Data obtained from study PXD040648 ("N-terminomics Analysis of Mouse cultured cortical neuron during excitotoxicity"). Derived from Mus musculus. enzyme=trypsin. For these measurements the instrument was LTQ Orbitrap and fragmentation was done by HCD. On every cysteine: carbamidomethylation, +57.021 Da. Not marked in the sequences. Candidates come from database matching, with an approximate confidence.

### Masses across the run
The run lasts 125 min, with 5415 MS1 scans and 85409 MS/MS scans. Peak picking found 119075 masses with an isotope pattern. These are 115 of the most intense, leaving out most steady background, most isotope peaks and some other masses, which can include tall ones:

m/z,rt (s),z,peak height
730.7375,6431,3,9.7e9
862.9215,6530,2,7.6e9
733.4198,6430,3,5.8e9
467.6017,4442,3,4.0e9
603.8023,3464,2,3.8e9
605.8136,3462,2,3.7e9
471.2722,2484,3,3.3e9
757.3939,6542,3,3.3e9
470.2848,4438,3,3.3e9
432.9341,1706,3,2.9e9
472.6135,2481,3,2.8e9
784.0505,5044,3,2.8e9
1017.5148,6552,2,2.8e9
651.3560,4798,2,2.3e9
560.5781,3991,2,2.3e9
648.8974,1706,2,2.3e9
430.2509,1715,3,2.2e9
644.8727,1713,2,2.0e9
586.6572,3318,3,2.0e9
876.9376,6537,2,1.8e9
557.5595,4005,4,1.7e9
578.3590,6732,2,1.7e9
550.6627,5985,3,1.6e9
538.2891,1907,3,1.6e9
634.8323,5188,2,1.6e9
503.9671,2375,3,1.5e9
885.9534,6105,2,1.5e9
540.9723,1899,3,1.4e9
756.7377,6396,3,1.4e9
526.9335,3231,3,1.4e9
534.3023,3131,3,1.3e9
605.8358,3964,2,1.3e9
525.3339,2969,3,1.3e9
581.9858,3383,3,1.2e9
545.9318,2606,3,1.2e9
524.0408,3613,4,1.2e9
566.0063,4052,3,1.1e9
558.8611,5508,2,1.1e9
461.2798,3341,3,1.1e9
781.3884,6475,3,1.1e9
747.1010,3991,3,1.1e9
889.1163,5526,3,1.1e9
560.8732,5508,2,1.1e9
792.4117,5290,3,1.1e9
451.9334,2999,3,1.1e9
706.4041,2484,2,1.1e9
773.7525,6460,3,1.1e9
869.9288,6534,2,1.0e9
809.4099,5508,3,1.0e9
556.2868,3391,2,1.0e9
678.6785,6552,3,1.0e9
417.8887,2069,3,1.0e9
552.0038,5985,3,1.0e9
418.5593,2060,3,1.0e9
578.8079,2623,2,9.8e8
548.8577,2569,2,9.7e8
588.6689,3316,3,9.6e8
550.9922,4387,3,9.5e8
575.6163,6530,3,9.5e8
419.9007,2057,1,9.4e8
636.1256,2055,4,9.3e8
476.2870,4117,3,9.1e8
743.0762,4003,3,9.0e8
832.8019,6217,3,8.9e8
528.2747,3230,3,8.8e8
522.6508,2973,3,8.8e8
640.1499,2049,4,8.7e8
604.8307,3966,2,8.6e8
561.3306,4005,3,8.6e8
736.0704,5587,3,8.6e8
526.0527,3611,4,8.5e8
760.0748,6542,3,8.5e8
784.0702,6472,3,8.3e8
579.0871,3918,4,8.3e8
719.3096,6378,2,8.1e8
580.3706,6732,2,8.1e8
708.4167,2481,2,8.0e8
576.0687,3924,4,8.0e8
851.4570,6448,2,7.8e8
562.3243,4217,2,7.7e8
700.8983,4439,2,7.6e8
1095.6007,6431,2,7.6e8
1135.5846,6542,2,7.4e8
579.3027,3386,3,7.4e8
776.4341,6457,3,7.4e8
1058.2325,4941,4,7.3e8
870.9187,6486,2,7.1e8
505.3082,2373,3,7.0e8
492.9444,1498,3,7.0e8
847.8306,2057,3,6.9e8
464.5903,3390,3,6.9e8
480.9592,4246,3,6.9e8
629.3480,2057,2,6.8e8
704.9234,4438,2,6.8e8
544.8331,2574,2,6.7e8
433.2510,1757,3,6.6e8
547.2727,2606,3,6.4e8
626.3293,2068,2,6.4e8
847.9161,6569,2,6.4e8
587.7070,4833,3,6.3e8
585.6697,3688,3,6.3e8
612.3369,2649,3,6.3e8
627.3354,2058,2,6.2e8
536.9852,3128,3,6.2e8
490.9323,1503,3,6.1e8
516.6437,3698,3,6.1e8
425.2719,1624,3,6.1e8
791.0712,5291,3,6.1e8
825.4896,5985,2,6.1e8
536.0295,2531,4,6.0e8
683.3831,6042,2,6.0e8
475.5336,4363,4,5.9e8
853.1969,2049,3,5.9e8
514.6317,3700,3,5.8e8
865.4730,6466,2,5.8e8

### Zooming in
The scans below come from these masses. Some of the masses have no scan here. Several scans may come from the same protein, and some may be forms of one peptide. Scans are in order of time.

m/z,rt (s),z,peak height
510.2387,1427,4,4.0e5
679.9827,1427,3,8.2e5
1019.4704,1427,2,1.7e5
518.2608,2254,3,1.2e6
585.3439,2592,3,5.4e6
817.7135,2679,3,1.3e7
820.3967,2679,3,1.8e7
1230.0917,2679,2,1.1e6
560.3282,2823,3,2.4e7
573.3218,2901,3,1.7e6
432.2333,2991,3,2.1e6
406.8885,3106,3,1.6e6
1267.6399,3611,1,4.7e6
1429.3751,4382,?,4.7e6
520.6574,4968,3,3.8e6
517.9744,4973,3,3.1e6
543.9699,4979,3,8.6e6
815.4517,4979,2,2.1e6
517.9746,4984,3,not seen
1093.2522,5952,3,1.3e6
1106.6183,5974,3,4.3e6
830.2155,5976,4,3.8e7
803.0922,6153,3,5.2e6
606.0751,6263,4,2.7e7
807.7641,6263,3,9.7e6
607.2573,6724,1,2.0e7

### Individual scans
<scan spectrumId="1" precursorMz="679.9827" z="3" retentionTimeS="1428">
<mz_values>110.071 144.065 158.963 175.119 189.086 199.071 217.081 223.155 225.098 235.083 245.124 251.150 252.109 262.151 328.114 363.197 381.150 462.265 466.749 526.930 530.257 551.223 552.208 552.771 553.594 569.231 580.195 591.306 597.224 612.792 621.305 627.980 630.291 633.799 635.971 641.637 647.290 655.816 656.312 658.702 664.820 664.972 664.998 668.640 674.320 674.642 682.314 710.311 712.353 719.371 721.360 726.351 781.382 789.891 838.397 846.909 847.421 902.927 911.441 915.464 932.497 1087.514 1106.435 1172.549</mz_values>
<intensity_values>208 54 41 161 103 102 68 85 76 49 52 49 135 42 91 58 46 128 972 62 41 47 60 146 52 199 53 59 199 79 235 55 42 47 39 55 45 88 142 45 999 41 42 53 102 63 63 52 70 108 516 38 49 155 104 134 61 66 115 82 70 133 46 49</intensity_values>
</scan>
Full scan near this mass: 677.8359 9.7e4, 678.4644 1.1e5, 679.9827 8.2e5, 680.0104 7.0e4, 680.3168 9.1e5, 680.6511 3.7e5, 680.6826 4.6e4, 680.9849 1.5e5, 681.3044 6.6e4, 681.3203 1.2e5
Peak annotations:
175.119,y1 +R
262.151,y2 +S
363.197,y3 +T
462.265,y4 +V
591.306,y5 +E
719.371,y6 +Q
932.497,y8 +GR
466.749,y8++
552.771,y10++ +GD
621.305,y11++ +H
664.820,y12++ +S
721.360,y13++ +I
789.891,y14++ +H
846.909,y15++ +N
911.441,y16++ +E
641.637,y17+++ +T
217.081,b2 +DT
597.224,b5 +ENH
710.311,b6 +I
1106.435,b10
245.124,y2-NH3
915.464,y8-NH3
1087.514,y10-NH3
612.792,y11-NH3++
655.816,y12-H2O++
656.312,y12-NH3++
712.353,y13-H2O++
781.382,y14-NH3++
838.397,y15-NH3++
902.927,y16-NH3++
199.071,b2-H2O
328.114,b3-H2O
580.195,b5-NH3
189.086,a2
569.231,a5
682.314,a6
223.155,internal HI-CO
225.098,internal SH
251.150,internal HI
252.109,internal NH
381.150,internal ENH
110.071,H immonium
Peptide call: DTENHISHGDGRQEVTSR [0.99]
Protein: MAP/microtubule affinity-regulating kinase 3 (Mark3, Q03141)

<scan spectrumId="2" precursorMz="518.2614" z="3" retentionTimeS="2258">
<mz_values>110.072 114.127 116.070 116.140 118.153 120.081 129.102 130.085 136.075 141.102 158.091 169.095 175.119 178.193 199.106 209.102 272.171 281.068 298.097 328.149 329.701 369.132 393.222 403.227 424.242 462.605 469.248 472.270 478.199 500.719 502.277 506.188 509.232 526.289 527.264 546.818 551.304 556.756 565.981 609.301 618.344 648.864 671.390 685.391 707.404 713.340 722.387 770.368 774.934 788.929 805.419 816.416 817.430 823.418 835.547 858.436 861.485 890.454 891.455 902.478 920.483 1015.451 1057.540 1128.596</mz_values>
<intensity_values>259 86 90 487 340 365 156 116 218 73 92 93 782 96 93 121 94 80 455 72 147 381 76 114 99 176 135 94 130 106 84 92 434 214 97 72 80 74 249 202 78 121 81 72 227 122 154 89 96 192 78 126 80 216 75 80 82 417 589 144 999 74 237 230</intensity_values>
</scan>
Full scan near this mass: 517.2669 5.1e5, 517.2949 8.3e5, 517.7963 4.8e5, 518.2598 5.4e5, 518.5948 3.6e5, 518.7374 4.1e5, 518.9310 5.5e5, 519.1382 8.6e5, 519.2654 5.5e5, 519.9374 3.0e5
Peak annotations:
175.119,y1 +R
393.222,y3 +AF
609.301,y5 +SE
722.387,y6 +L
823.418,y7 +T
920.483,y8 +P
1057.540,y9 +H
1128.596,y10 +A
713.340,y12++ +CH
158.091,y1-NH3
805.419,y7-H2O
902.478,y8-H2O
369.132,internal CHA
110.072,H immonium
120.081,F immonium
Peptide call: [Dimethyl]-VCHAHPTLSEAFR [0.90]
Protein: Dihydrolipoyl dehydrogenase, mitochondrial (Dld, O08749)

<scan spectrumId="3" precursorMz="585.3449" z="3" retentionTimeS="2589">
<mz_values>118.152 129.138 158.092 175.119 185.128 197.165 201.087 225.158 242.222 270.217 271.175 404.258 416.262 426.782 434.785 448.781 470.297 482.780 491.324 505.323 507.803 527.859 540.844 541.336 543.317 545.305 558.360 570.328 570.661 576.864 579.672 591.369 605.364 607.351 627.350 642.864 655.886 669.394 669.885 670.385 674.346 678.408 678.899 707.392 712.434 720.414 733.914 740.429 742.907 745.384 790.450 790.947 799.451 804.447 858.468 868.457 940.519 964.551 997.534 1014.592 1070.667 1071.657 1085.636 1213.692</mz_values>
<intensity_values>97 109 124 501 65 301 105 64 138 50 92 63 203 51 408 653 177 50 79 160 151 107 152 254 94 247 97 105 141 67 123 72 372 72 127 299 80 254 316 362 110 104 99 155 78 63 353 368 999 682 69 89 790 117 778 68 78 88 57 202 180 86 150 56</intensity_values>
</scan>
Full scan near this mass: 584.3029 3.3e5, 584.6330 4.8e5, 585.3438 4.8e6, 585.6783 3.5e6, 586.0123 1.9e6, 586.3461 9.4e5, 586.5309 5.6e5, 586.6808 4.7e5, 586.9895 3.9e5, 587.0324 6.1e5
Peak annotations:
175.119,y1 +R
416.262,y3 +QL
545.305,y4 +E
674.346,y5 +E
745.384,y6 +A
858.468,y7 +L
1014.592,y8 +K[Dimethyl]
507.803,y8++
1085.636,y9 +A
543.317,y9++
1213.692,y10 +Q
607.351,y10++
642.864,y11++ +A
707.392,y12++ +E
742.907,y13++ +A
799.451,y14++ +I
270.217,b2 +[Dimethyl]-KI
470.297,b4 +AE
541.336,b5 +A
669.394,b6 +Q
740.429,b7 +A
448.781,b8++ +K[Dimethyl]
505.323,b9++ +L
540.844,b10++ +A
605.364,b11++ +E
669.885,b12++ +E
733.914,b13++ +Q
790.450,b14++ +L
158.092,y1-NH3
129.138,a1
242.222,a2
712.434,a7
579.672,prec-NH3+++
185.128,internal IA
201.087,internal AE
670.385,b12++ isotope
790.947,b14++ isotope
Peptide call: [Dimethyl]-KIAEAQAK[Dimethyl]LAEEQLR [0.60] or K[Dimethyl]IAEAQAK[Dimethyl]LAEEQLR [0.25]
Protein: Arginine and glutamate-rich protein 1 (Arglu1, Q3UL36)

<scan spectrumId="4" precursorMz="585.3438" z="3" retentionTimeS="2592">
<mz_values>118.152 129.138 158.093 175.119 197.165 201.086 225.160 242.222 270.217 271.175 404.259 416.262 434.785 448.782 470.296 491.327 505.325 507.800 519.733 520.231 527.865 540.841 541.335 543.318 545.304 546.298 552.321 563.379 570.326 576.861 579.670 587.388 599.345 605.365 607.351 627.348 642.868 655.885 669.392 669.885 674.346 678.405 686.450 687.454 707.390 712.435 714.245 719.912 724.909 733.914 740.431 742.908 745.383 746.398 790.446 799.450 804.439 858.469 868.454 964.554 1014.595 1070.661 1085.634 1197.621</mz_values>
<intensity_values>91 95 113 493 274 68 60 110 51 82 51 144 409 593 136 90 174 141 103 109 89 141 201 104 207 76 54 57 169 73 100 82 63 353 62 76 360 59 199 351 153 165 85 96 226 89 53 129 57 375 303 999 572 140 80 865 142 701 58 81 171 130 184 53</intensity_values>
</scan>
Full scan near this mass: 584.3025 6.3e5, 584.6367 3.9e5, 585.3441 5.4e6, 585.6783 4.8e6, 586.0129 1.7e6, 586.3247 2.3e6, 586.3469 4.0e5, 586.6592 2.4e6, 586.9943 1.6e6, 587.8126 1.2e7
Peak annotations:
175.119,y1 +R
416.262,y3 +QL
545.304,y4 +E
674.346,y5 +E
745.383,y6 +A
858.469,y7 +L
1014.595,y8 +K[Dimethyl]
507.800,y8++
1085.634,y9 +A
543.318,y9++
607.351,y10++ +Q
642.868,y11++ +A
707.390,y12++ +E
742.908,y13++ +A
799.450,y14++ +I
270.217,b2 +K[Dimethyl]I
470.296,b4 +AE
541.335,b5 +A
669.392,b6 +Q
740.431,b7 +A
448.782,b8++ +K[Dimethyl]
505.325,b9++ +L
540.841,b10++ +A
605.365,b11++ +E
669.885,b12++ +E
733.914,b13++ +Q
158.093,y1-NH3
724.909,b13-H2O++
129.138,a1
242.222,a2
712.435,a7
579.670,prec-NH3+++
201.086,internal AE
Peptide call: K[Dimethyl]IAEAQAK[Dimethyl]LAEEQLR [0.65] or [Dimethyl]-KIAEAQAK[Dimethyl]LAEEQLR [0.25]
Protein: Arginine and glutamate-rich protein 1 (Arglu1, Q3UL36)

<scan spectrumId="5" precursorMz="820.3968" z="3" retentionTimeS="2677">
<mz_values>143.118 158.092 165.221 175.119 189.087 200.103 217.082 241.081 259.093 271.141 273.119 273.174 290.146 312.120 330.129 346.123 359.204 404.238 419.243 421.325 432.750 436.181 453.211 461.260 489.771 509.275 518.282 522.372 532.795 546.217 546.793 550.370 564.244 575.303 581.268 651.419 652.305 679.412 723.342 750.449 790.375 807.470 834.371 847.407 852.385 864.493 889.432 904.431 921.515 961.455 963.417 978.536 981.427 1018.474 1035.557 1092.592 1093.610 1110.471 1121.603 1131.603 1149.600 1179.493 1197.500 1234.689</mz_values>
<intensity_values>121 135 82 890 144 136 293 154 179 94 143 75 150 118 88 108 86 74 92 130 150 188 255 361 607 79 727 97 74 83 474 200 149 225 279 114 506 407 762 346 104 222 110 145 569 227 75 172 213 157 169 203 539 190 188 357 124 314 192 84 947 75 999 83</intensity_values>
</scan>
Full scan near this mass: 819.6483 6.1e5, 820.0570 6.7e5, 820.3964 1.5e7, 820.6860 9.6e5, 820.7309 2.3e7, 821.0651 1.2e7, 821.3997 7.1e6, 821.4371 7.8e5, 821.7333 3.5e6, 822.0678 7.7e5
Peak annotations:
175.119,y1 +R
290.146,y2 +D
453.211,y3 +Y
581.268,y4 +Q
652.305,y5 +A
723.342,y6 +A
852.385,y7 +E
981.427,y8 +E
1110.471,y9 +E
1197.500,y10 +S
421.325,b3 +[Dimethyl:2H(4)]-VEK[Dimethyl:2H(4)]
550.370,b4 +E
679.412,b5 +E
750.449,b6 +A
807.470,b7 +G
404.238,b7++
864.493,b8 +G
432.750,b8++
921.515,b9 +G
461.260,b9++
978.536,b10 +G
489.771,b10++
1035.557,b11 +G
518.282,b11++
546.793,b12++ +G
1149.600,b13 +G
575.303,b13++
158.092,y1-NH3
273.119,y2-NH3
436.181,y3-NH3
564.244,y4-NH3
834.371,y7-H2O
963.417,y8-H2O
1179.493,y10-H2O
509.275,b11-H2O++
522.372,a4
651.419,a5
1121.603,a13
189.087,internal SE-CO
200.103,internal AQ
217.082,internal SE
241.081,internal EE-H2O
259.093,internal EE
271.141,internal AAQ
312.120,internal EEA-H2O
330.129,internal EEA
346.123,internal SEE
419.243,internal EK[Dimethyl:2H(4)]E
Peptide call: [Dimethyl:2H(4)]-VEK[Dimethyl:2H(4)]EEAGGGGGGGISEEEAAQYDR [0.90]
Protein: SUMO-activating enzyme subunit 1 (Sae1, Q9R1T2)

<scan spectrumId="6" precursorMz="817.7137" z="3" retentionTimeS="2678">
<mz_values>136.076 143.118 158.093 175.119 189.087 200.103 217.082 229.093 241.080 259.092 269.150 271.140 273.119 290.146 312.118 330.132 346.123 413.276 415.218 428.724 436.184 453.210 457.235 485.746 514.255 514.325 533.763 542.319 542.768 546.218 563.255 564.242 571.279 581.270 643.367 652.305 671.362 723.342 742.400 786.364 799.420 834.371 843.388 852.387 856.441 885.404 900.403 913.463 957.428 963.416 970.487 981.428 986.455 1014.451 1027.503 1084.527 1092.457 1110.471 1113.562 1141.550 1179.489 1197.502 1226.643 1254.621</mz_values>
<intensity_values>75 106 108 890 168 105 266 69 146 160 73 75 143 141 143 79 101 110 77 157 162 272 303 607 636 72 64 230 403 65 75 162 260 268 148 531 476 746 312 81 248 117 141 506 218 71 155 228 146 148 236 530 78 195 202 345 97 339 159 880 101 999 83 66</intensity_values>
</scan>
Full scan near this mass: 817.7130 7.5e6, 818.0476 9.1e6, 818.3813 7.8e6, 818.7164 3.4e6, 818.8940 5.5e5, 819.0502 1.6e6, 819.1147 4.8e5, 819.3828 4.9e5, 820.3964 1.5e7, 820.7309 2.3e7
Relative to scan 5, this peptide measures about 8.05 Da lighter. Shared peaks include that scan's y3, y4, y5, y6, y7, y8, y9 and y10. Shifted by that mass: scan 5's b3 to 413.276, b4 to 542.319, b5 to 671.362, b6 to 742.400, b7 to 799.420.
Peak annotations:
175.119,y1 +R
290.146,y2 +D
453.210,y3 +Y
581.270,y4 +Q
652.305,y5 +A
723.342,y6 +A
852.387,y7 +E
981.428,y8 +E
1110.471,y9 +E
1197.502,y10 +S
413.276,b3 +[Dimethyl]-VEK[Dimethyl]
542.319,b4 +E
671.362,b5 +E
742.400,b6 +A
799.420,b7 +G
856.441,b8 +G
428.724,b8++
913.463,b9 +G
457.235,b9++
970.487,b10 +G
485.746,b10++
1027.503,b11 +G
514.255,b11++
1084.527,b12 +G
542.768,b12++
1141.550,b13 +G
571.279,b13++
158.093,y1-NH3
273.119,y2-NH3
436.184,y3-NH3
563.255,y4-H2O
564.242,y4-NH3
834.371,y7-H2O
963.416,y8-H2O
1092.457,y9-H2O
1179.489,y10-H2O
533.763,b12-H2O++
514.325,a4
643.367,a5
1113.562,a13
189.087,internal SE-CO
200.103,internal AQ
217.082,internal SE
229.093,internal GGGG
241.080,internal EE-H2O
259.092,internal EE
271.140,internal AAQ
312.118,internal EEA-H2O
330.132,internal EEA
346.123,internal SEE
415.218,internal EK[Dimethyl]E
136.076,Y immonium
Peptide call: [Dimethyl]-VEK[Dimethyl]EEAGGGGGGGISEEEAAQYDR [0.90]
Protein: SUMO-activating enzyme subunit 1 (Sae1, Q9R1T2)

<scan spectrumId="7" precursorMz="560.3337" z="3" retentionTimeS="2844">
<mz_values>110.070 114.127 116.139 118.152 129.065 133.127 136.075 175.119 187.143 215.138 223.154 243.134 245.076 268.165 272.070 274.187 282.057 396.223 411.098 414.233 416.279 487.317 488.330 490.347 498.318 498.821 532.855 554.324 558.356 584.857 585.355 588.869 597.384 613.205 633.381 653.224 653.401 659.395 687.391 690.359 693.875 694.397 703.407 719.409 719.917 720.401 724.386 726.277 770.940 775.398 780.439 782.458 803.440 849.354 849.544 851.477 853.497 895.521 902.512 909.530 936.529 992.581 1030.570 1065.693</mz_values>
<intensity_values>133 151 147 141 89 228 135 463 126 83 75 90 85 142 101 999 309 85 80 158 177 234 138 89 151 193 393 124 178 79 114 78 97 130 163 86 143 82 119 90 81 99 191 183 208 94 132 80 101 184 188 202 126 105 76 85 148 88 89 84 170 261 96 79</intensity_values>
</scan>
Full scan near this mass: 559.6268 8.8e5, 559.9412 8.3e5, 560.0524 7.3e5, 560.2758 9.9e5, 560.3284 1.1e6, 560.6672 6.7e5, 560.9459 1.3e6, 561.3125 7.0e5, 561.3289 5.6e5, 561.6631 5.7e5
Peak annotations:
175.119,y1 +R
274.187,y2 +V
584.857,y10++
633.381,y11++ +P
414.233,b3 +EQK[Dimethyl]
780.439,b7
703.407,b12++
396.223,b3-H2O
694.397,b12-H2O++
554.324,prec-H2O+++
Peptide call: EQK[Dimethyl]PPATQLLK[Dimethyl]DVR [0.30] or something unlisted [0.70]
Protein: Cysteine--tRNA ligase, cytoplasmic (Cars1, Q9ER72), if the peptide is right

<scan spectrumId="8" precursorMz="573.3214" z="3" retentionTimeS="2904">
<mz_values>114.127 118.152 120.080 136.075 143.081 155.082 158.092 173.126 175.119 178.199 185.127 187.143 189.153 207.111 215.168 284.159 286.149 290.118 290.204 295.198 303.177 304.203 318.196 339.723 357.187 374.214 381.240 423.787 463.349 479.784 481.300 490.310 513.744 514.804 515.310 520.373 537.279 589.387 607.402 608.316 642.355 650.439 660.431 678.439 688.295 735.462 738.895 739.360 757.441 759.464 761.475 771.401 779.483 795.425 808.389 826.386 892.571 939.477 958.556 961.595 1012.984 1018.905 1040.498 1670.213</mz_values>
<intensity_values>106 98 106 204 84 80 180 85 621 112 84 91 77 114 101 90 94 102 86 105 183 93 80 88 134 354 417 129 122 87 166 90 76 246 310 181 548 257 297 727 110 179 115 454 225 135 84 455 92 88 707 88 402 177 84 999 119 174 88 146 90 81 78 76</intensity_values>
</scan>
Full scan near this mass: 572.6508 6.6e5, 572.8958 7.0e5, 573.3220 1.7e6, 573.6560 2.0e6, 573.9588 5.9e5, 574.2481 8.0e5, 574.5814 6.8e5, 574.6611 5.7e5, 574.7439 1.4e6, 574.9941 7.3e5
Peak annotations:
175.119,y1 +R
303.177,y3 +GA
374.214,y4 +A
537.279,y5 +Y
608.316,y6 +A
739.360,y7 +M
826.386,y8 +S
939.477,y9 +L
463.349,b5
520.373,b6 +G
607.402,b7 +S
304.203,b7++
678.439,b8 +A
339.723,b8++
779.483,b9 +T
892.571,b10 +L
490.310,b11++ +S
158.092,y1-NH3
286.149,y3-NH3
357.187,y4-NH3
808.389,y8-H2O
589.387,b7-H2O
295.198,b7-H2O++
660.431,b8-H2O
761.475,b9-H2O
381.240,b9-H2O++
961.595,b11-H2O
481.300,b11-H2O++
290.118,internal SMA
136.075,Y immonium
Peptide call: [Dimethyl:2H(4)]-AK[Dimethyl:2H(4)]AGAGSATLSMAYAGAR [0.90]
Protein: Malate dehydrogenase, mitochondrial (Mdh2, P08249)

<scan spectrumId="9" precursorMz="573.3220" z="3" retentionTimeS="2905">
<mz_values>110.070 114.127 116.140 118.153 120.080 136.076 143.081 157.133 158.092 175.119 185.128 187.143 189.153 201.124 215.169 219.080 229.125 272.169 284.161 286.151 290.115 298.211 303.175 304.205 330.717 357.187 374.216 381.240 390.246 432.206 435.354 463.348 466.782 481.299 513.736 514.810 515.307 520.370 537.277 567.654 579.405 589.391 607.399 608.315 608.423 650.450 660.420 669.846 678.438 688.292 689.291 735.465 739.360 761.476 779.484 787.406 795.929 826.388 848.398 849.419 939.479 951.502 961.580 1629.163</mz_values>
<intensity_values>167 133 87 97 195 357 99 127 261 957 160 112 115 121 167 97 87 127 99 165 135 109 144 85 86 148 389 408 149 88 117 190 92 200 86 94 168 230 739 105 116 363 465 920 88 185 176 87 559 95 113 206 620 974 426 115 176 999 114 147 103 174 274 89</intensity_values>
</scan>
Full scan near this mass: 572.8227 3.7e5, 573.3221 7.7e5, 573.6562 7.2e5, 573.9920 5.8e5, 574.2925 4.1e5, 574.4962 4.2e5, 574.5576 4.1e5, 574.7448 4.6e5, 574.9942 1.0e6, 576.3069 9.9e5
The same precursor as scan 8 and at about the same time. Recurring here: scan 8's y1, y3, y4, y5, y6, y7, y8 and y9.
Peak annotations:
175.119,y1 +R
303.175,y3 +GA
374.216,y4 +A
537.277,y5 +Y
608.315,y6 +A
739.360,y7 +M
826.388,y8 +S
939.479,y9 +L
463.348,b5
520.370,b6 +G
607.399,b7 +S
304.205,b7++
678.438,b8 +A
779.484,b9 +T
390.246,b9++
158.092,y1-NH3
229.125,y2-NH3
286.151,y3-NH3
357.187,y4-NH3
589.391,b7-H2O
660.420,b8-H2O
330.717,b8-H2O++
761.476,b9-H2O
381.240,b9-H2O++
961.580,b11-H2O
481.299,b11-H2O++
435.354,a5
579.405,a7
567.654,prec-NH3+++
201.124,internal LS
219.080,internal SM
290.115,internal SMA
136.076,Y immonium
Peptide call: [Dimethyl:2H(4)]-AK[Dimethyl:2H(4)]AGAGSATLSMAYAGAR [0.90]
Protein: Malate dehydrogenase, mitochondrial (Mdh2, P08249)

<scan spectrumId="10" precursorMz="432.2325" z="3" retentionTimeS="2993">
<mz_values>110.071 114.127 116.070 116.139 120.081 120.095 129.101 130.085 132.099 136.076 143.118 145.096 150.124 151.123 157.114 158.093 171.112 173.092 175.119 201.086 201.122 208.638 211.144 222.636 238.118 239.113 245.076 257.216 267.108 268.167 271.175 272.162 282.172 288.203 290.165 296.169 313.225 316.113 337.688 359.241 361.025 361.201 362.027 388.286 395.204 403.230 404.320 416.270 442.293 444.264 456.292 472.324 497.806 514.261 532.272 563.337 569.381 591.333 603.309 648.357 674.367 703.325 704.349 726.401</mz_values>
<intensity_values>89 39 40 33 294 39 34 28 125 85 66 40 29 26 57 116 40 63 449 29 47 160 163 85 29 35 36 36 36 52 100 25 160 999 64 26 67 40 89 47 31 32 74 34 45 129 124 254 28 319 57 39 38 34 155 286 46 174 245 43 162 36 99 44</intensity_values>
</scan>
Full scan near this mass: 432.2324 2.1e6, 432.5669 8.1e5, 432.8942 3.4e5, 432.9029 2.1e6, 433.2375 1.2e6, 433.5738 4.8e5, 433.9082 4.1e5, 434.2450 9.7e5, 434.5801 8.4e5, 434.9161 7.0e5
Peak annotations:
175.119,y1 +R
288.203,y2 +L
403.230,y3 +D
532.272,y4 +E
603.309,y5 +A
313.225,b3 +[Dimethyl]-AK[Dimethyl]G
157.114,b3++
444.264,b4 +M
222.636,b4++
591.333,b5 +F
296.169,b5++
158.093,y1-NH3
271.175,y2-NH3
514.261,y4-H2O
674.367,b6-H2O
337.688,b6-H2O++
416.270,a4
563.337,a5
145.096,internal TA-CO
173.092,internal TA
201.086,internal AE
245.076,internal ED
316.113,internal AED
120.081,F immonium
Peptide call: [Dimethyl]-AK[Dimethyl]GMFTAEDLR [0.90]
Protein: V-type proton ATPase subunit F (Atp6v1f, Q9D1K2)

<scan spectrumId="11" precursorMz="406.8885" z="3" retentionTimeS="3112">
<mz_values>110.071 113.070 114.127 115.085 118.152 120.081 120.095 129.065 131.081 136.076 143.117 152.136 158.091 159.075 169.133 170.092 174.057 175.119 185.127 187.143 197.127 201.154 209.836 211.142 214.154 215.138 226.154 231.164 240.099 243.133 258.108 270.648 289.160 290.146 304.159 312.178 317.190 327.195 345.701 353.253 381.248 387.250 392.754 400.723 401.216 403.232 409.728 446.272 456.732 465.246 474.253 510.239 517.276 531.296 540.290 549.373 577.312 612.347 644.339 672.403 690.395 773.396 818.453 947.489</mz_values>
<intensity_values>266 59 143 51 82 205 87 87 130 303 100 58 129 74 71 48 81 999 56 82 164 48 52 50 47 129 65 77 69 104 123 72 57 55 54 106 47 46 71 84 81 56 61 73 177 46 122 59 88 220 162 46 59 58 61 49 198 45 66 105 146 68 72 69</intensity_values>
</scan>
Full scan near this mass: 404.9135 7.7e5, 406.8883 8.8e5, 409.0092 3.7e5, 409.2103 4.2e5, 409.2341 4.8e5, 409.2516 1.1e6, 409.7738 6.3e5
Peak annotations:
175.119,y1 +R
290.146,y2 +D
446.272,y3 +K[Dimethyl]
577.312,y4 +M
289.160,y4++
690.395,y5 +I
345.701,y5++
818.453,y6 +Q
409.728,y6++
947.489,y7 +E
474.253,y7++
159.075,b2 +GT
158.091,y1-NH3
400.723,y6-H2O++
465.246,y7-H2O++
131.081,a2
401.216,prec-NH3+++
187.143,internal TL-CO
197.127,internal TL-H2O
215.138,internal TL
240.099,internal EQ-H2O
243.133,internal LE
258.108,internal EQ
Peptide call: GTLEQIMK[Dimethyl]DR [0.90]
Protein: MAP/microtubule affinity-regulating kinase 3 (Mark3, Q03141) (or a close relative)

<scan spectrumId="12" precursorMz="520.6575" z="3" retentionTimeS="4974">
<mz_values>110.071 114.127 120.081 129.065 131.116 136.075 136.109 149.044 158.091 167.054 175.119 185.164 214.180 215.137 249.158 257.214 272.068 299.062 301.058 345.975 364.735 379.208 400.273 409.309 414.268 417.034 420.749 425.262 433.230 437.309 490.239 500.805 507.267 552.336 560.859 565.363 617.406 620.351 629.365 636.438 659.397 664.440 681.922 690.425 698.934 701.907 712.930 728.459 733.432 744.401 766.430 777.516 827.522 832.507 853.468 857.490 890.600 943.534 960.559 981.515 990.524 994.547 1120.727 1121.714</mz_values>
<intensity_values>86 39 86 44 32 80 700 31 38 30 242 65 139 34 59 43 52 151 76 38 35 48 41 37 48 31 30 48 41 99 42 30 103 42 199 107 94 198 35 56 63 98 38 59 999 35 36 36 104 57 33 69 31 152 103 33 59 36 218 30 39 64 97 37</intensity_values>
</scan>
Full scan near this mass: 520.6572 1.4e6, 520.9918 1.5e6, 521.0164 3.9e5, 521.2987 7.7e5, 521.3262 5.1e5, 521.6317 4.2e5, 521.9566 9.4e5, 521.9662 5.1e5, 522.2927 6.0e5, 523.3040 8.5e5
Peak annotations:
175.119,y1 +R
379.208,y3 +GF
507.267,y4 +Q
620.351,y5 +I
733.432,y6 +I
832.507,y7 +V
960.559,y8 +Q
1120.727,y9 +K[Dimethyl:2H(4)]
560.859,y9++
617.406,y10++ +I
698.934,y11++ +Y
728.459,b5
364.735,b5++
827.522,b6 +V
414.268,b6++
158.091,y1-NH3
490.239,y4-NH3
943.534,y8-NH3
690.425,y11-NH3++
136.109,a1
437.309,internal YIK[Dimethyl:2H(4)]
565.363,internal YIK[Dimethyl:2H(4)]Q
120.081,F immonium
136.075,Y immonium
Peptide call: [Dimethyl:2H(4)]-MYIK[Dimethyl:2H(4)]QVIIQGFR [0.90]
Protein: Structural maintenance of chromosomes protein 3 (Smc3, Q9CW03)

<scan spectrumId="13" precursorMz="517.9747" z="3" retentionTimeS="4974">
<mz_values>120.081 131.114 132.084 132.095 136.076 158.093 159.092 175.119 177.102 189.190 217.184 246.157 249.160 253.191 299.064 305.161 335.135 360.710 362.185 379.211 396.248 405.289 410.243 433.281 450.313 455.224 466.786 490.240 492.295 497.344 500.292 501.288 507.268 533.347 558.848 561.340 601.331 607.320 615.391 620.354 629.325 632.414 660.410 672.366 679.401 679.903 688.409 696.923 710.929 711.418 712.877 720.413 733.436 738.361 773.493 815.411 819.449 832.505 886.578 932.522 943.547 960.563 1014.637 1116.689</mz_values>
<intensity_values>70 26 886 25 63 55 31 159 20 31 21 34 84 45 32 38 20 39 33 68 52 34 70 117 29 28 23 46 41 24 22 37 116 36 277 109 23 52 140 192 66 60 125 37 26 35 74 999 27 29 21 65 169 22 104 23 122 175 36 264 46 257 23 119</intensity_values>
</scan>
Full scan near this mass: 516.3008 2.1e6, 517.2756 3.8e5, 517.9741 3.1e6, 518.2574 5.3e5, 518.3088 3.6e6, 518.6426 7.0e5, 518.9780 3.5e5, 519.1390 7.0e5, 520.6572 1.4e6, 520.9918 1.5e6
Relative to scan 12, the neutral mass is about 8.05 Da lighter. Shared peaks include scan 12's y1, y3, y4, y5, y6, y7 and y8. Shifted by that mass, divided by the ion's charge: scan 12's b5 to 720.413, b5++ to 360.710, b6++ to 410.243.
Peak annotations:
175.119,y1 +R
379.211,y3 +GF
507.268,y4 +Q
620.354,y5 +I
733.436,y6 +I
832.505,y7 +V
960.563,y8 +Q
1116.689,y9 +K[Dimethyl]
558.848,y9++
615.391,y10++ +I
696.923,y11++ +Y
720.413,b5
360.710,b5++
410.243,b6++ +V
466.786,b7++ +I
158.093,y1-NH3
305.161,y2-NH3
362.185,y3-NH3
490.240,y4-NH3
688.409,y11-NH3++
132.084,a1
433.281,internal YIK[Dimethyl]
497.344,internal IK[Dimethyl]QV
561.340,internal YIK[Dimethyl]Q
120.081,F immonium
136.076,Y immonium
Peptide call: [Dimethyl]-MYIK[Dimethyl]QVIIQGFR [0.90]
Protein: Structural maintenance of chromosomes protein 3 (Smc3, Q9CW03)

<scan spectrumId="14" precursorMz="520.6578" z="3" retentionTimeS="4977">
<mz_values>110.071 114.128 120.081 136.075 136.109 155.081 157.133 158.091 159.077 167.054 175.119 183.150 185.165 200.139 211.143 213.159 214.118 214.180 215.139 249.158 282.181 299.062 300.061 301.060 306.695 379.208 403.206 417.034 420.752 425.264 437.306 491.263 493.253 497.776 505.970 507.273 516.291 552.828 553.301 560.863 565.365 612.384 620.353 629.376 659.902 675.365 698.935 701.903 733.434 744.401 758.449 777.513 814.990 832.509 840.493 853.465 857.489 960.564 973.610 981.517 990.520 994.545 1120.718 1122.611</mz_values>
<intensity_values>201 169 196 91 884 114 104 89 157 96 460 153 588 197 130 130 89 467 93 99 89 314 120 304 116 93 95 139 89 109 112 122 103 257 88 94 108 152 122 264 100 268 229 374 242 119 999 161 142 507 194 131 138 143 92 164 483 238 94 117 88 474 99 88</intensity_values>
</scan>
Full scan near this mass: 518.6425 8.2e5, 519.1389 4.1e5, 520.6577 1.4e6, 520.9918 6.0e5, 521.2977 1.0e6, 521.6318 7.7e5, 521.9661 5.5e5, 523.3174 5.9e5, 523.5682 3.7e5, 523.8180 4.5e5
Same precursor as scan 12 and at about the same time. Shared peaks include that scan's y4, y5, y6, y7, y8, y9, y9++ and y11++.
Peak annotations:
175.119,y1 +R
379.208,y3 +GF
507.273,y4 +Q
620.353,y5 +I
733.434,y6 +I
832.509,y7 +V
960.564,y8 +Q
1120.718,y9 +K[Dimethyl:2H(4)]
560.863,y9++
698.935,y11++ +YI
158.091,y1-NH3
136.109,a1
437.306,internal YIK[Dimethyl:2H(4)]
565.365,internal YIK[Dimethyl:2H(4)]Q
120.081,F immonium
136.075,Y immonium
Peptide call: [Dimethyl:2H(4)]-MYIK[Dimethyl:2H(4)]QVIIQGFR [0.90]
Protein: Structural maintenance of chromosomes protein 3 (Smc3, Q9CW03)

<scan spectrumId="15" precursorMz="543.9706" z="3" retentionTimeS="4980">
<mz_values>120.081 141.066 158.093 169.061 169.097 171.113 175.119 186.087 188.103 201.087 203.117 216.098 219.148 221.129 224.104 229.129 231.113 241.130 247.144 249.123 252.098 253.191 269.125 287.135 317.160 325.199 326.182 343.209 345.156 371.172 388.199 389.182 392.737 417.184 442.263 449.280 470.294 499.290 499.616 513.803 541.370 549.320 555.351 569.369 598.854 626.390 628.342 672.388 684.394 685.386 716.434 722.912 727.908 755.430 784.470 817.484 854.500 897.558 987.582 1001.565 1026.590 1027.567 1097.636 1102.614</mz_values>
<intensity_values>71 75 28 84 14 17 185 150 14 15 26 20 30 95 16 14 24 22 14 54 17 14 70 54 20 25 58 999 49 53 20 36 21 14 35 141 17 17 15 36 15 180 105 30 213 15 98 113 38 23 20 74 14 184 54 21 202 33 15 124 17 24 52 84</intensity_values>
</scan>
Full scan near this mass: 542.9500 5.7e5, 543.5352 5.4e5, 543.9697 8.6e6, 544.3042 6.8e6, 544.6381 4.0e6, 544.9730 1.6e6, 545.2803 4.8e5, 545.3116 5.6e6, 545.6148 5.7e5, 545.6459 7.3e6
Peak annotations:
175.119,y1 +R
343.209,y3 +PA
628.342,y6 +GLD
784.470,y7 +K[Dimethyl]
392.737,y7++
897.558,y8 +L
449.280,y8++
1026.590,y9 +E
513.803,y9++
1097.636,y10 +A
549.320,y10++
598.854,y11++ +V
672.388,y12++ +F
722.912,y13++ +T
186.087,b2 +AN
287.135,b3 +T
229.129,y2-NH3
325.199,y3-H2O
326.182,y3-NH3
169.061,b2-NH3
269.125,b3-H2O
158.093,a2
169.097,internal PA
171.113,internal VA
188.103,internal NT-CO
201.087,internal AE
216.098,internal NT
219.148,internal FV-CO
221.129,internal TF-CO
231.113,internal TF-H2O
247.144,internal FV
249.123,internal TF
442.263,internal K[Dimethyl]GLD
470.294,internal AELK[Dimethyl]
120.081,F immonium
Peptide call: ANTFVAELK[Dimethyl]GLDPAR [0.90]
Protein: Malate dehydrogenase, mitochondrial (Mdh2, P08249)

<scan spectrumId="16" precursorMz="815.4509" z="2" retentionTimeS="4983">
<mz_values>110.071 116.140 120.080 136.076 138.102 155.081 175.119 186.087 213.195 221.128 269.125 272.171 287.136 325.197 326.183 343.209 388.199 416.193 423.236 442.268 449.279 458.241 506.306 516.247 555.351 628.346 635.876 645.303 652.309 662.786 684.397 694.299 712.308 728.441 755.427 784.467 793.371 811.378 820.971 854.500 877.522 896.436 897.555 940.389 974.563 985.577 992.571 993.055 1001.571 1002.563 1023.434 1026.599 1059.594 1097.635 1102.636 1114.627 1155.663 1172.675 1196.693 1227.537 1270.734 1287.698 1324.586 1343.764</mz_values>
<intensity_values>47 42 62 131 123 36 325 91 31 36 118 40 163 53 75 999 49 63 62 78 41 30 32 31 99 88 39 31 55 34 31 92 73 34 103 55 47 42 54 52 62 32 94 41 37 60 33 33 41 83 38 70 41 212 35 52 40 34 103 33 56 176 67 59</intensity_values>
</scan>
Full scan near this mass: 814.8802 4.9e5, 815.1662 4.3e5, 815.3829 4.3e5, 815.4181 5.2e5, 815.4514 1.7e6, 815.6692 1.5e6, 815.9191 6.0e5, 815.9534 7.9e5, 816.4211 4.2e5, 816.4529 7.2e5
Same neutral mass as scan 15, at another charge and at about the same time. Shared peaks include scan 15's y1, y3, y6, y7, y8, y8++, y9 and y10.
Peak annotations:
175.119,y1 +R
343.209,y3 +PA
458.241,y4 +D
628.346,y6 +GL
784.467,y7 +K[Dimethyl]
897.555,y8 +L
449.279,y8++
1026.599,y9 +E
1097.635,y10 +A
1196.693,y11 +V
1343.764,y12 +F
186.087,b2 +AN
287.136,b3 +T
1002.563,b9
1059.594,b10 +G
1172.675,b11 +L
1287.698,b12 +D
325.197,y3-H2O
326.183,y3-NH3
269.125,b3-H2O
416.193,b4-H2O
516.247,b5-NH3
1155.663,b11-NH3
442.268,internal K[Dimethyl]GLD
120.080,F immonium
Peptide call: ANTFVAELK[Dimethyl]GLDPAR [0.90]
Protein: Malate dehydrogenase, mitochondrial (Mdh2, P08249)

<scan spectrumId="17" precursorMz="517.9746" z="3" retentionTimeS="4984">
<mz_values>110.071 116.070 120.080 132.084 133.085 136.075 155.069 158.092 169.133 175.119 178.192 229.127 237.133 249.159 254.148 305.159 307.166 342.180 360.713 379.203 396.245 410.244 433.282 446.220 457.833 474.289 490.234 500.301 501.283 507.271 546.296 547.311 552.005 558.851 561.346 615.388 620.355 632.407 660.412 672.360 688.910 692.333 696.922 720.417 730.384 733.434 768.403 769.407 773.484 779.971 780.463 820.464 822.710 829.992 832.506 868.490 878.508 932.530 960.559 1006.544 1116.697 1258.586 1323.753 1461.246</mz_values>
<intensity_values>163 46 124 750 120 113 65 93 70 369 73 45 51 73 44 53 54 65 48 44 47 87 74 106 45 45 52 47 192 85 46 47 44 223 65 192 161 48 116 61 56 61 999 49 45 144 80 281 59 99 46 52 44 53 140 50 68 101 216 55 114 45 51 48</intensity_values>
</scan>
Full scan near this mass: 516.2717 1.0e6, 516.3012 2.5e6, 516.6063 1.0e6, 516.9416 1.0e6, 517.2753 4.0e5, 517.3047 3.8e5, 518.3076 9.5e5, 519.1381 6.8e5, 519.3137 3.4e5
Same precursor as scan 13 and at about the same time. Shared peaks include scan 13's y5, y6, y7, y8, y9, y9++, y10++ and y11++.
Peak annotations:
175.119,y1 +R
379.203,y3 +GF
507.271,y4 +Q
620.355,y5 +I
733.434,y6 +I
832.506,y7 +V
960.559,y8 +Q
1116.697,y9 +K[Dimethyl]
558.851,y9++
615.388,y10++ +I
696.922,y11++ +Y
720.417,b5
360.713,b5++
410.244,b6++ +V
158.092,y1-NH3
305.159,y2-NH3
490.234,y4-NH3
132.084,a1
433.282,internal YIK[Dimethyl]
120.080,F immonium
136.075,Y immonium
Peptide call: [Dimethyl]-MYIK[Dimethyl]QVIIQGFR [0.90]
Protein: Structural maintenance of chromosomes protein 3 (Smc3, Q9CW03)

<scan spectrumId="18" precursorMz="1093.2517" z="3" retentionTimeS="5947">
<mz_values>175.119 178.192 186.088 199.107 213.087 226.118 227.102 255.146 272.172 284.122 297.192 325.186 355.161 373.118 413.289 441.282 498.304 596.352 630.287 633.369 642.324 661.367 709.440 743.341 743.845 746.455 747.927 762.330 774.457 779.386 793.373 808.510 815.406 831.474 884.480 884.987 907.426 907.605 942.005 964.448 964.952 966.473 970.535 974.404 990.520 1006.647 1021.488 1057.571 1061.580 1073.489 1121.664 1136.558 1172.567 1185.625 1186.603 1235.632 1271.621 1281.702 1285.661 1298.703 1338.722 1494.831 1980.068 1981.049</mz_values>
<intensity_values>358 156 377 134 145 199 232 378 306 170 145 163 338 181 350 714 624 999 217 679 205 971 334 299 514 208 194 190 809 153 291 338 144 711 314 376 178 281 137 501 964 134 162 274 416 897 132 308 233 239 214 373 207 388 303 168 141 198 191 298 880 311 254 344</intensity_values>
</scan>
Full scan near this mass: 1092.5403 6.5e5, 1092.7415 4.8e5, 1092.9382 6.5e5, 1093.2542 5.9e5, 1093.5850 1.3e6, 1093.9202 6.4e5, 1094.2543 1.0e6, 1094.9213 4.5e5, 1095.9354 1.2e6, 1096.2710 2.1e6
Peak annotations:
175.119,y1 +R
272.172,y2 +P
596.352,y6
709.440,y7 +I
808.510,y8 +V
1006.647,y10 +VV
1121.664,y11 +D
1281.702,y12 +C
1338.722,y13 +G
1494.831,y14 +K[Dimethyl]
747.927,y14++
884.480,y16++ +CL
942.005,y17++ +D
1980.068,y18 +P
990.520,y18++
186.088,b2 +AN
441.282,b4 +VK[Dimethyl]
498.304,b5 +G
661.367,b6 +Y
774.457,b7 +L
831.474,b8 +G
1057.571,b10 +PE
1185.625,b11 +Q
1298.703,b12 +L
970.535,b17++
1136.558,b20++ +GCD
1235.632,b22++ +VV
255.146,y2-NH3
413.289,a4
633.369,a6
746.455,a7
199.107,internal PE-CO
213.087,internal PD
226.118,internal PAG
227.102,internal PE
284.122,internal GPE
325.186,internal PAGV
355.161,internal PEQ
373.118,internal PDC
642.324,internal PDCLK[Dimethyl]
884.987,y16++ isotope
Peptide call: ANVK[Dimethyl]GYLGPEQLPDCLK[Dimethyl]GCDVVVIPAGVPR [0.85] or something unlisted [0.15]
Protein: Malate dehydrogenase, mitochondrial (Mdh2, P08249)

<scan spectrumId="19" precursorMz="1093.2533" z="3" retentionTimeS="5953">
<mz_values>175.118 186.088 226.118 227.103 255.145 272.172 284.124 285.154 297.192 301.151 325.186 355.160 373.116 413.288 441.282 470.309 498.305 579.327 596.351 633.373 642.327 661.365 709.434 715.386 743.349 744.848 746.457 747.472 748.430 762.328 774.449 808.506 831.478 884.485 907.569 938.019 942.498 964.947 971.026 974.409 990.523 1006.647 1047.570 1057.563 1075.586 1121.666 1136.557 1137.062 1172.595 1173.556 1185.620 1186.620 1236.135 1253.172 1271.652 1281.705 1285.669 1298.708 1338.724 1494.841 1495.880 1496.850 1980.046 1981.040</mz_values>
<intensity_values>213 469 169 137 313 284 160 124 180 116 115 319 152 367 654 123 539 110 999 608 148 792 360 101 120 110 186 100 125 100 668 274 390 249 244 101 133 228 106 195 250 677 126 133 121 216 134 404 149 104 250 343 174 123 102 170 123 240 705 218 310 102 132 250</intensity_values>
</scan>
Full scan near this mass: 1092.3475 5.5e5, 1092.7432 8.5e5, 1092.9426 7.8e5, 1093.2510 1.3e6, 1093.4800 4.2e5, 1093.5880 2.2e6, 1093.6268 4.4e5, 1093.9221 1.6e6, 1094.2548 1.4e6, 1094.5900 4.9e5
Same precursor as scan 18 and at about the same time. The peaks in common include scan 18's y10, y11, y12, y13, y14, y16++, y18 and y18++.
Peak annotations:
175.118,y1 +R
272.172,y2 +P
596.351,y6
709.434,y7 +I
808.506,y8 +V
907.569,y9 +V
1006.647,y10 +V
1121.666,y11 +D
1281.705,y12 +C
1338.724,y13 +G
1494.841,y14 +K[Dimethyl]
884.485,y16++ +CL
1980.046,y18 +PD
990.523,y18++
186.088,b2 +AN
285.154,b3 +V
441.282,b4 +K[Dimethyl]
498.305,b5 +G
661.365,b6 +Y
774.449,b7 +L
831.478,b8 +G
1057.563,b10 +PE
1185.620,b11 +Q
1298.708,b12 +L
1136.557,b20++
255.145,y2-NH3
579.327,y6-NH3
413.288,a4
470.309,a5
633.373,a6
746.457,a7
226.118,internal PAG
227.103,internal PE
284.124,internal GPE
325.186,internal PAGV
355.160,internal PEQ
373.116,internal PDC
642.327,internal PDCLK[Dimethyl]
1186.620,b11 isotope
1981.040,y18 isotope
Peptide call: ANVK[Dimethyl]GYLGPEQLPDCLK[Dimethyl]GCDVVVIPAGVPR [0.90]
Protein: Malate dehydrogenase, mitochondrial (Mdh2, P08249)

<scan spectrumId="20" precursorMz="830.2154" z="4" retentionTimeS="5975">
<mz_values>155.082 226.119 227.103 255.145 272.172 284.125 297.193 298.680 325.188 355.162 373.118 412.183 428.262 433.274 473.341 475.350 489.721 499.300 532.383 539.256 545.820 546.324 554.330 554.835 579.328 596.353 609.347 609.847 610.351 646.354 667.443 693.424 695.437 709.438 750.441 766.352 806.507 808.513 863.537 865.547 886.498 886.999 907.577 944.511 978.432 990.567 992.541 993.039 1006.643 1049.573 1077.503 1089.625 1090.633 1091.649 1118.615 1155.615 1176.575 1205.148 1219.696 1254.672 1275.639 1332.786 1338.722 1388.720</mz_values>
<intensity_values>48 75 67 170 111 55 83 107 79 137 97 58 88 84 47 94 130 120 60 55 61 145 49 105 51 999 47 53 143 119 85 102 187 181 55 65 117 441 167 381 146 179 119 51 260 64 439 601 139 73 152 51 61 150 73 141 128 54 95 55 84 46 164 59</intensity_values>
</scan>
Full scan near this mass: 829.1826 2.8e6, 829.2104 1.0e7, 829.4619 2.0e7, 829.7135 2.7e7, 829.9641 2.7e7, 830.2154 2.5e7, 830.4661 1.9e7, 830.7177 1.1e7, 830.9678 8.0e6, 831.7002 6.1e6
Peak annotations:
272.172,y2 +PR
428.262,y4 +GV
499.300,y5 +A
596.353,y6 +P
298.680,y6++
709.438,y7 +I
808.513,y8 +V
907.577,y9 +V
1006.643,y10 +V
1338.722,y13 +GCD
886.498,y16++ +CLK[Dimethyl:2H(4)]
992.541,y18++ +PD
1254.672,y23++
990.567,b17++
255.145,y2-NH3
579.328,y6-NH3
226.119,internal PAG
284.125,internal GPE
325.188,internal PAGV
355.162,internal PEQ
373.118,internal PDC
412.183,internal GPEQ
646.354,internal PDCLK[Dimethyl:2H(4)]
886.999,y16++ isotope
993.039,y18++ isotope
Peptide call: [Dimethyl:2H(4)]-ANVK[Dimethyl:2H(4)]GYLGPEQLPDCLK[Dimethyl:2H(4)]GCDVVVIPAGVPR [0.40] or something unlisted [0.60]
Protein: Malate dehydrogenase, mitochondrial (Mdh2, P08249), if the peptide is right

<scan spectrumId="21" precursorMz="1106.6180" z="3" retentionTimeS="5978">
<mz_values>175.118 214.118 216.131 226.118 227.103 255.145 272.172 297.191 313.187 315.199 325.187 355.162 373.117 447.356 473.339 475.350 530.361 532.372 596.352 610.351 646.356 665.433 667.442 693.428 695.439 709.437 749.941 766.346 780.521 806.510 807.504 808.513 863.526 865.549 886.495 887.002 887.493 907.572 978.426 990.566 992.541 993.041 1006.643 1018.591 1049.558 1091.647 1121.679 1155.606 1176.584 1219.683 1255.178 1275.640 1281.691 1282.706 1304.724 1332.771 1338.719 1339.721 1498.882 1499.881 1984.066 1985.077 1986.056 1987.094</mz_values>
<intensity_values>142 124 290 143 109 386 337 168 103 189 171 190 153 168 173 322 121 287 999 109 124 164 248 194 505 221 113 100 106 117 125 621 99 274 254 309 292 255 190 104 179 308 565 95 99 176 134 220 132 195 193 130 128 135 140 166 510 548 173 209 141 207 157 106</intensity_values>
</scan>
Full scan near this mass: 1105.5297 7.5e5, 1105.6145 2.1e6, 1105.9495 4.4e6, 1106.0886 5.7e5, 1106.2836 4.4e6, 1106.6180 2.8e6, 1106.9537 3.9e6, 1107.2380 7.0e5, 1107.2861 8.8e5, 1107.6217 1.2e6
Peak annotations:
175.118,y1 +R
272.172,y2 +P
596.352,y6
709.437,y7 +I
808.513,y8 +V
907.572,y9 +V
1006.643,y10 +V
1121.679,y11 +D
1281.691,y12 +C
1338.719,y13 +G
1498.882,y14 +K[Dimethyl:2H(4)]
749.941,y14++
886.495,y16++ +CL
1984.066,y18 +PD
992.541,y18++
990.566,b17++
255.145,y2-NH3
226.118,internal PAG
325.187,internal PAGV
355.162,internal PEQ
373.117,internal PDC
646.356,internal PDCLK[Dimethyl:2H(4)]
887.002,y16++ isotope
993.041,y18++ isotope
1339.721,y13 isotope
1499.881,y14 isotope
1985.077,y18 isotope
Peptide call: [Dimethyl:2H(4)]-ANVK[Dimethyl:2H(4)]GYLGPEQLPDCLK[Dimethyl:2H(4)]GCDVVVIPAGVPR [0.40] or something unlisted [0.60]
Protein: Malate dehydrogenase, mitochondrial (Mdh2, P08249), if the peptide is right

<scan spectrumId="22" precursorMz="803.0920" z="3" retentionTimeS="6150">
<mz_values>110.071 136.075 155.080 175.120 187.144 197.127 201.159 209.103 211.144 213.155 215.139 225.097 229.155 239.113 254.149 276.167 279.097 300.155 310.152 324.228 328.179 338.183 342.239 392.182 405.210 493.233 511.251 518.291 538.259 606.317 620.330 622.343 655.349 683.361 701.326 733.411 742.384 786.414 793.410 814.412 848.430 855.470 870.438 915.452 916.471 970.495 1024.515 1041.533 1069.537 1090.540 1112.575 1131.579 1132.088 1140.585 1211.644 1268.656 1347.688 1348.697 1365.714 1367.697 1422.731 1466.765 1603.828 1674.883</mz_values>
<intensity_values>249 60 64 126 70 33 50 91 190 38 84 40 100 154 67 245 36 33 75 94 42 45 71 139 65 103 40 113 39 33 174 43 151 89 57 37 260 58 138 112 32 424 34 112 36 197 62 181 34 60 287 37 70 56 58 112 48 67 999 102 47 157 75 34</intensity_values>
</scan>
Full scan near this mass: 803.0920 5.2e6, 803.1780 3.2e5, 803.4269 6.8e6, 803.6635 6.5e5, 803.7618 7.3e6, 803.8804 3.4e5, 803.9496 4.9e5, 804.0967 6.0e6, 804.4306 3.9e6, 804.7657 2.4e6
Peak annotations: none
Peptide call: none found

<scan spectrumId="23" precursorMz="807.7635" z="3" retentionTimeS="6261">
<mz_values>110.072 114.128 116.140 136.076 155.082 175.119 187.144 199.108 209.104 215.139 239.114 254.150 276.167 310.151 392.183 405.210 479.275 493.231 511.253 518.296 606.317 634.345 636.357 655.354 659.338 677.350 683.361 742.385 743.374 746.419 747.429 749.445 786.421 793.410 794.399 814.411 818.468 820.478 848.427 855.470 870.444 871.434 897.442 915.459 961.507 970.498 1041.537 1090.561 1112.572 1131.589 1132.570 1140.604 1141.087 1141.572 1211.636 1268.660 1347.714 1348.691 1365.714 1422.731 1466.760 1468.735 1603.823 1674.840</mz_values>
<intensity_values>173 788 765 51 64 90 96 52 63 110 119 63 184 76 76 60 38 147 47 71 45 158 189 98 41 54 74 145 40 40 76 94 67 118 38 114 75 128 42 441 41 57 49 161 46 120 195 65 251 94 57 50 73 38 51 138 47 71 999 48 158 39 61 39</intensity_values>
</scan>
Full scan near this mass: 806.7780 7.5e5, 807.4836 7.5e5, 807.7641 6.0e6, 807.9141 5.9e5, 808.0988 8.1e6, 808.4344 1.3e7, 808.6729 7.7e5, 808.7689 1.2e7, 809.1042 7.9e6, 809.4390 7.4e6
Peak annotations:
175.119,y1 +R
276.167,y2 +T
405.210,y3 +E
518.296,y4 +I
655.354,y5 +H
742.385,y6 +S
855.470,y7 +L
970.498,y8 +D
1041.537,y9 +A
1112.572,y10 +A
1211.636,y11 +V
1268.660,y12 +G
1365.714,y13 +P
683.361,y13++
1466.760,y14 +T
1603.823,y15 +H
634.345,b5
747.429,b6 +I
818.468,b7 +A
1347.714,y13-H2O
1348.691,y13-NH3
793.410,y15-H2O++
1131.589,y21-H2O++
114.128,a1
155.082,internal PG
187.144,internal TL-CO
199.108,internal TP
209.104,internal AH
215.139,internal TL
239.114,internal HT
254.150,internal PGV
310.151,internal AHT
392.183,internal LYD
493.231,internal TLYD
511.253,internal PGVAAD
110.072,H immonium
136.076,Y immonium
Peptide call: [Dimethyl]-LTLYDIAHTPGVAADLSHIETR [0.90]
Protein: Malate dehydrogenase, mitochondrial (Mdh2, P08249)

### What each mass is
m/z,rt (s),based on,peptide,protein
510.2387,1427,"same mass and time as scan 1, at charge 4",DTENHISHGDGRQEVTSR,Mark3
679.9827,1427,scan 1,DTENHISHGDGRQEVTSR,Mark3
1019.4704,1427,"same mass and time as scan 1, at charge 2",DTENHISHGDGRQEVTSR,Mark3
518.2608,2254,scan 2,[Dimethyl]-VCHAHPTLSEAFR,Dld
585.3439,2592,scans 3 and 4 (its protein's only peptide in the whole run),K[Dimethyl]IAEAQAK[Dimethyl]LAEEQLR (site uncertain),Arglu1 (rests on one peptide)
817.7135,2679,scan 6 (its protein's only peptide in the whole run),[Dimethyl]-VEK[Dimethyl]EEAGGGGGGGISEEEAAQYDR,Sae1 (rests on one peptide)
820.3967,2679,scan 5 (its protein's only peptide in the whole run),[Dimethyl:2H(4)]-VEK[Dimethyl:2H(4)]EEAGGGGGGGISEEEAAQYDR,Sae1 (rests on one peptide)
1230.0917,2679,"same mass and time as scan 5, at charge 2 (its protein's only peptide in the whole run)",[Dimethyl:2H(4)]-VEK[Dimethyl:2H(4)]EEAGGGGGGGISEEEAAQYDR,Sae1 (rests on one peptide)
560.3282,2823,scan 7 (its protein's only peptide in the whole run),EQK[Dimethyl]PPATQLLK[Dimethyl]DVR (only a guess),"Cars1, if the peptide is right (rests on one peptide)"
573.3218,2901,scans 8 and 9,[Dimethyl:2H(4)]-AK[Dimethyl:2H(4)]AGAGSATLSMAYAGAR,Mdh2
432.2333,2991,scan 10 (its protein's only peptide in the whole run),[Dimethyl]-AK[Dimethyl]GMFTAEDLR,Atp6v1f (rests on one peptide)
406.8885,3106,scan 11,GTLEQIMK[Dimethyl]DR,Mark3 (or a close relative)
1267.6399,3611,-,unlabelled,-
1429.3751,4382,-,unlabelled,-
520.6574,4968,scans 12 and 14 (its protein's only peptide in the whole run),[Dimethyl:2H(4)]-MYIK[Dimethyl:2H(4)]QVIIQGFR,Smc3 (rests on one peptide)
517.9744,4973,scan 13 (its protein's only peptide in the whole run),[Dimethyl]-MYIK[Dimethyl]QVIIQGFR,Smc3 (rests on one peptide)
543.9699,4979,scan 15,ANTFVAELK[Dimethyl]GLDPAR,Mdh2
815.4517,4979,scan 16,ANTFVAELK[Dimethyl]GLDPAR,Mdh2
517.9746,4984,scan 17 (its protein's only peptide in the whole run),[Dimethyl]-MYIK[Dimethyl]QVIIQGFR,Smc3 (rests on one peptide)
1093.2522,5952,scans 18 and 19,ANVK[Dimethyl]GYLGPEQLPDCLK[Dimethyl]GCDVVVIPAGVPR,Mdh2
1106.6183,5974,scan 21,[Dimethyl:2H(4)]-ANVK[Dimethyl:2H(4)]GYLGPEQLPDCLK[Dimethyl:2H(4)]GCDVVVIPAGVPR (only a guess),"Mdh2, if the peptide is right"
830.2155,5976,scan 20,[Dimethyl:2H(4)]-ANVK[Dimethyl:2H(4)]GYLGPEQLPDCLK[Dimethyl:2H(4)]GCDVVVIPAGVPR (only a guess),"Mdh2, if the peptide is right"
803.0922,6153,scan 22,unlabelled,-
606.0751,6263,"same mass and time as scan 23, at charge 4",[Dimethyl]-LTLYDIAHTPGVAADLSHIETR,Mdh2
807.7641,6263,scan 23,[Dimethyl]-LTLYDIAHTPGVAADLSHIETR,Mdh2
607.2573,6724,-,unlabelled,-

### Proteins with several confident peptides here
- Scans 1 and 11: 2 peptides of MAP/microtubule affinity-regulating kinase 3 (Mark3, Q03141). These scans cover residues 14-31 and 296-305 of its 753 residues. 1 of the peptides could also come from a close relative.
- Scans 8, 9, 15, 16, 18, 19 and 23: 4 peptides of Malate dehydrogenase, mitochondrial (Mdh2, P08249). These scans cover residues 53-104, 177-191 and 240-257 of its 338 residues. Scans 20 and 21 may belong here too.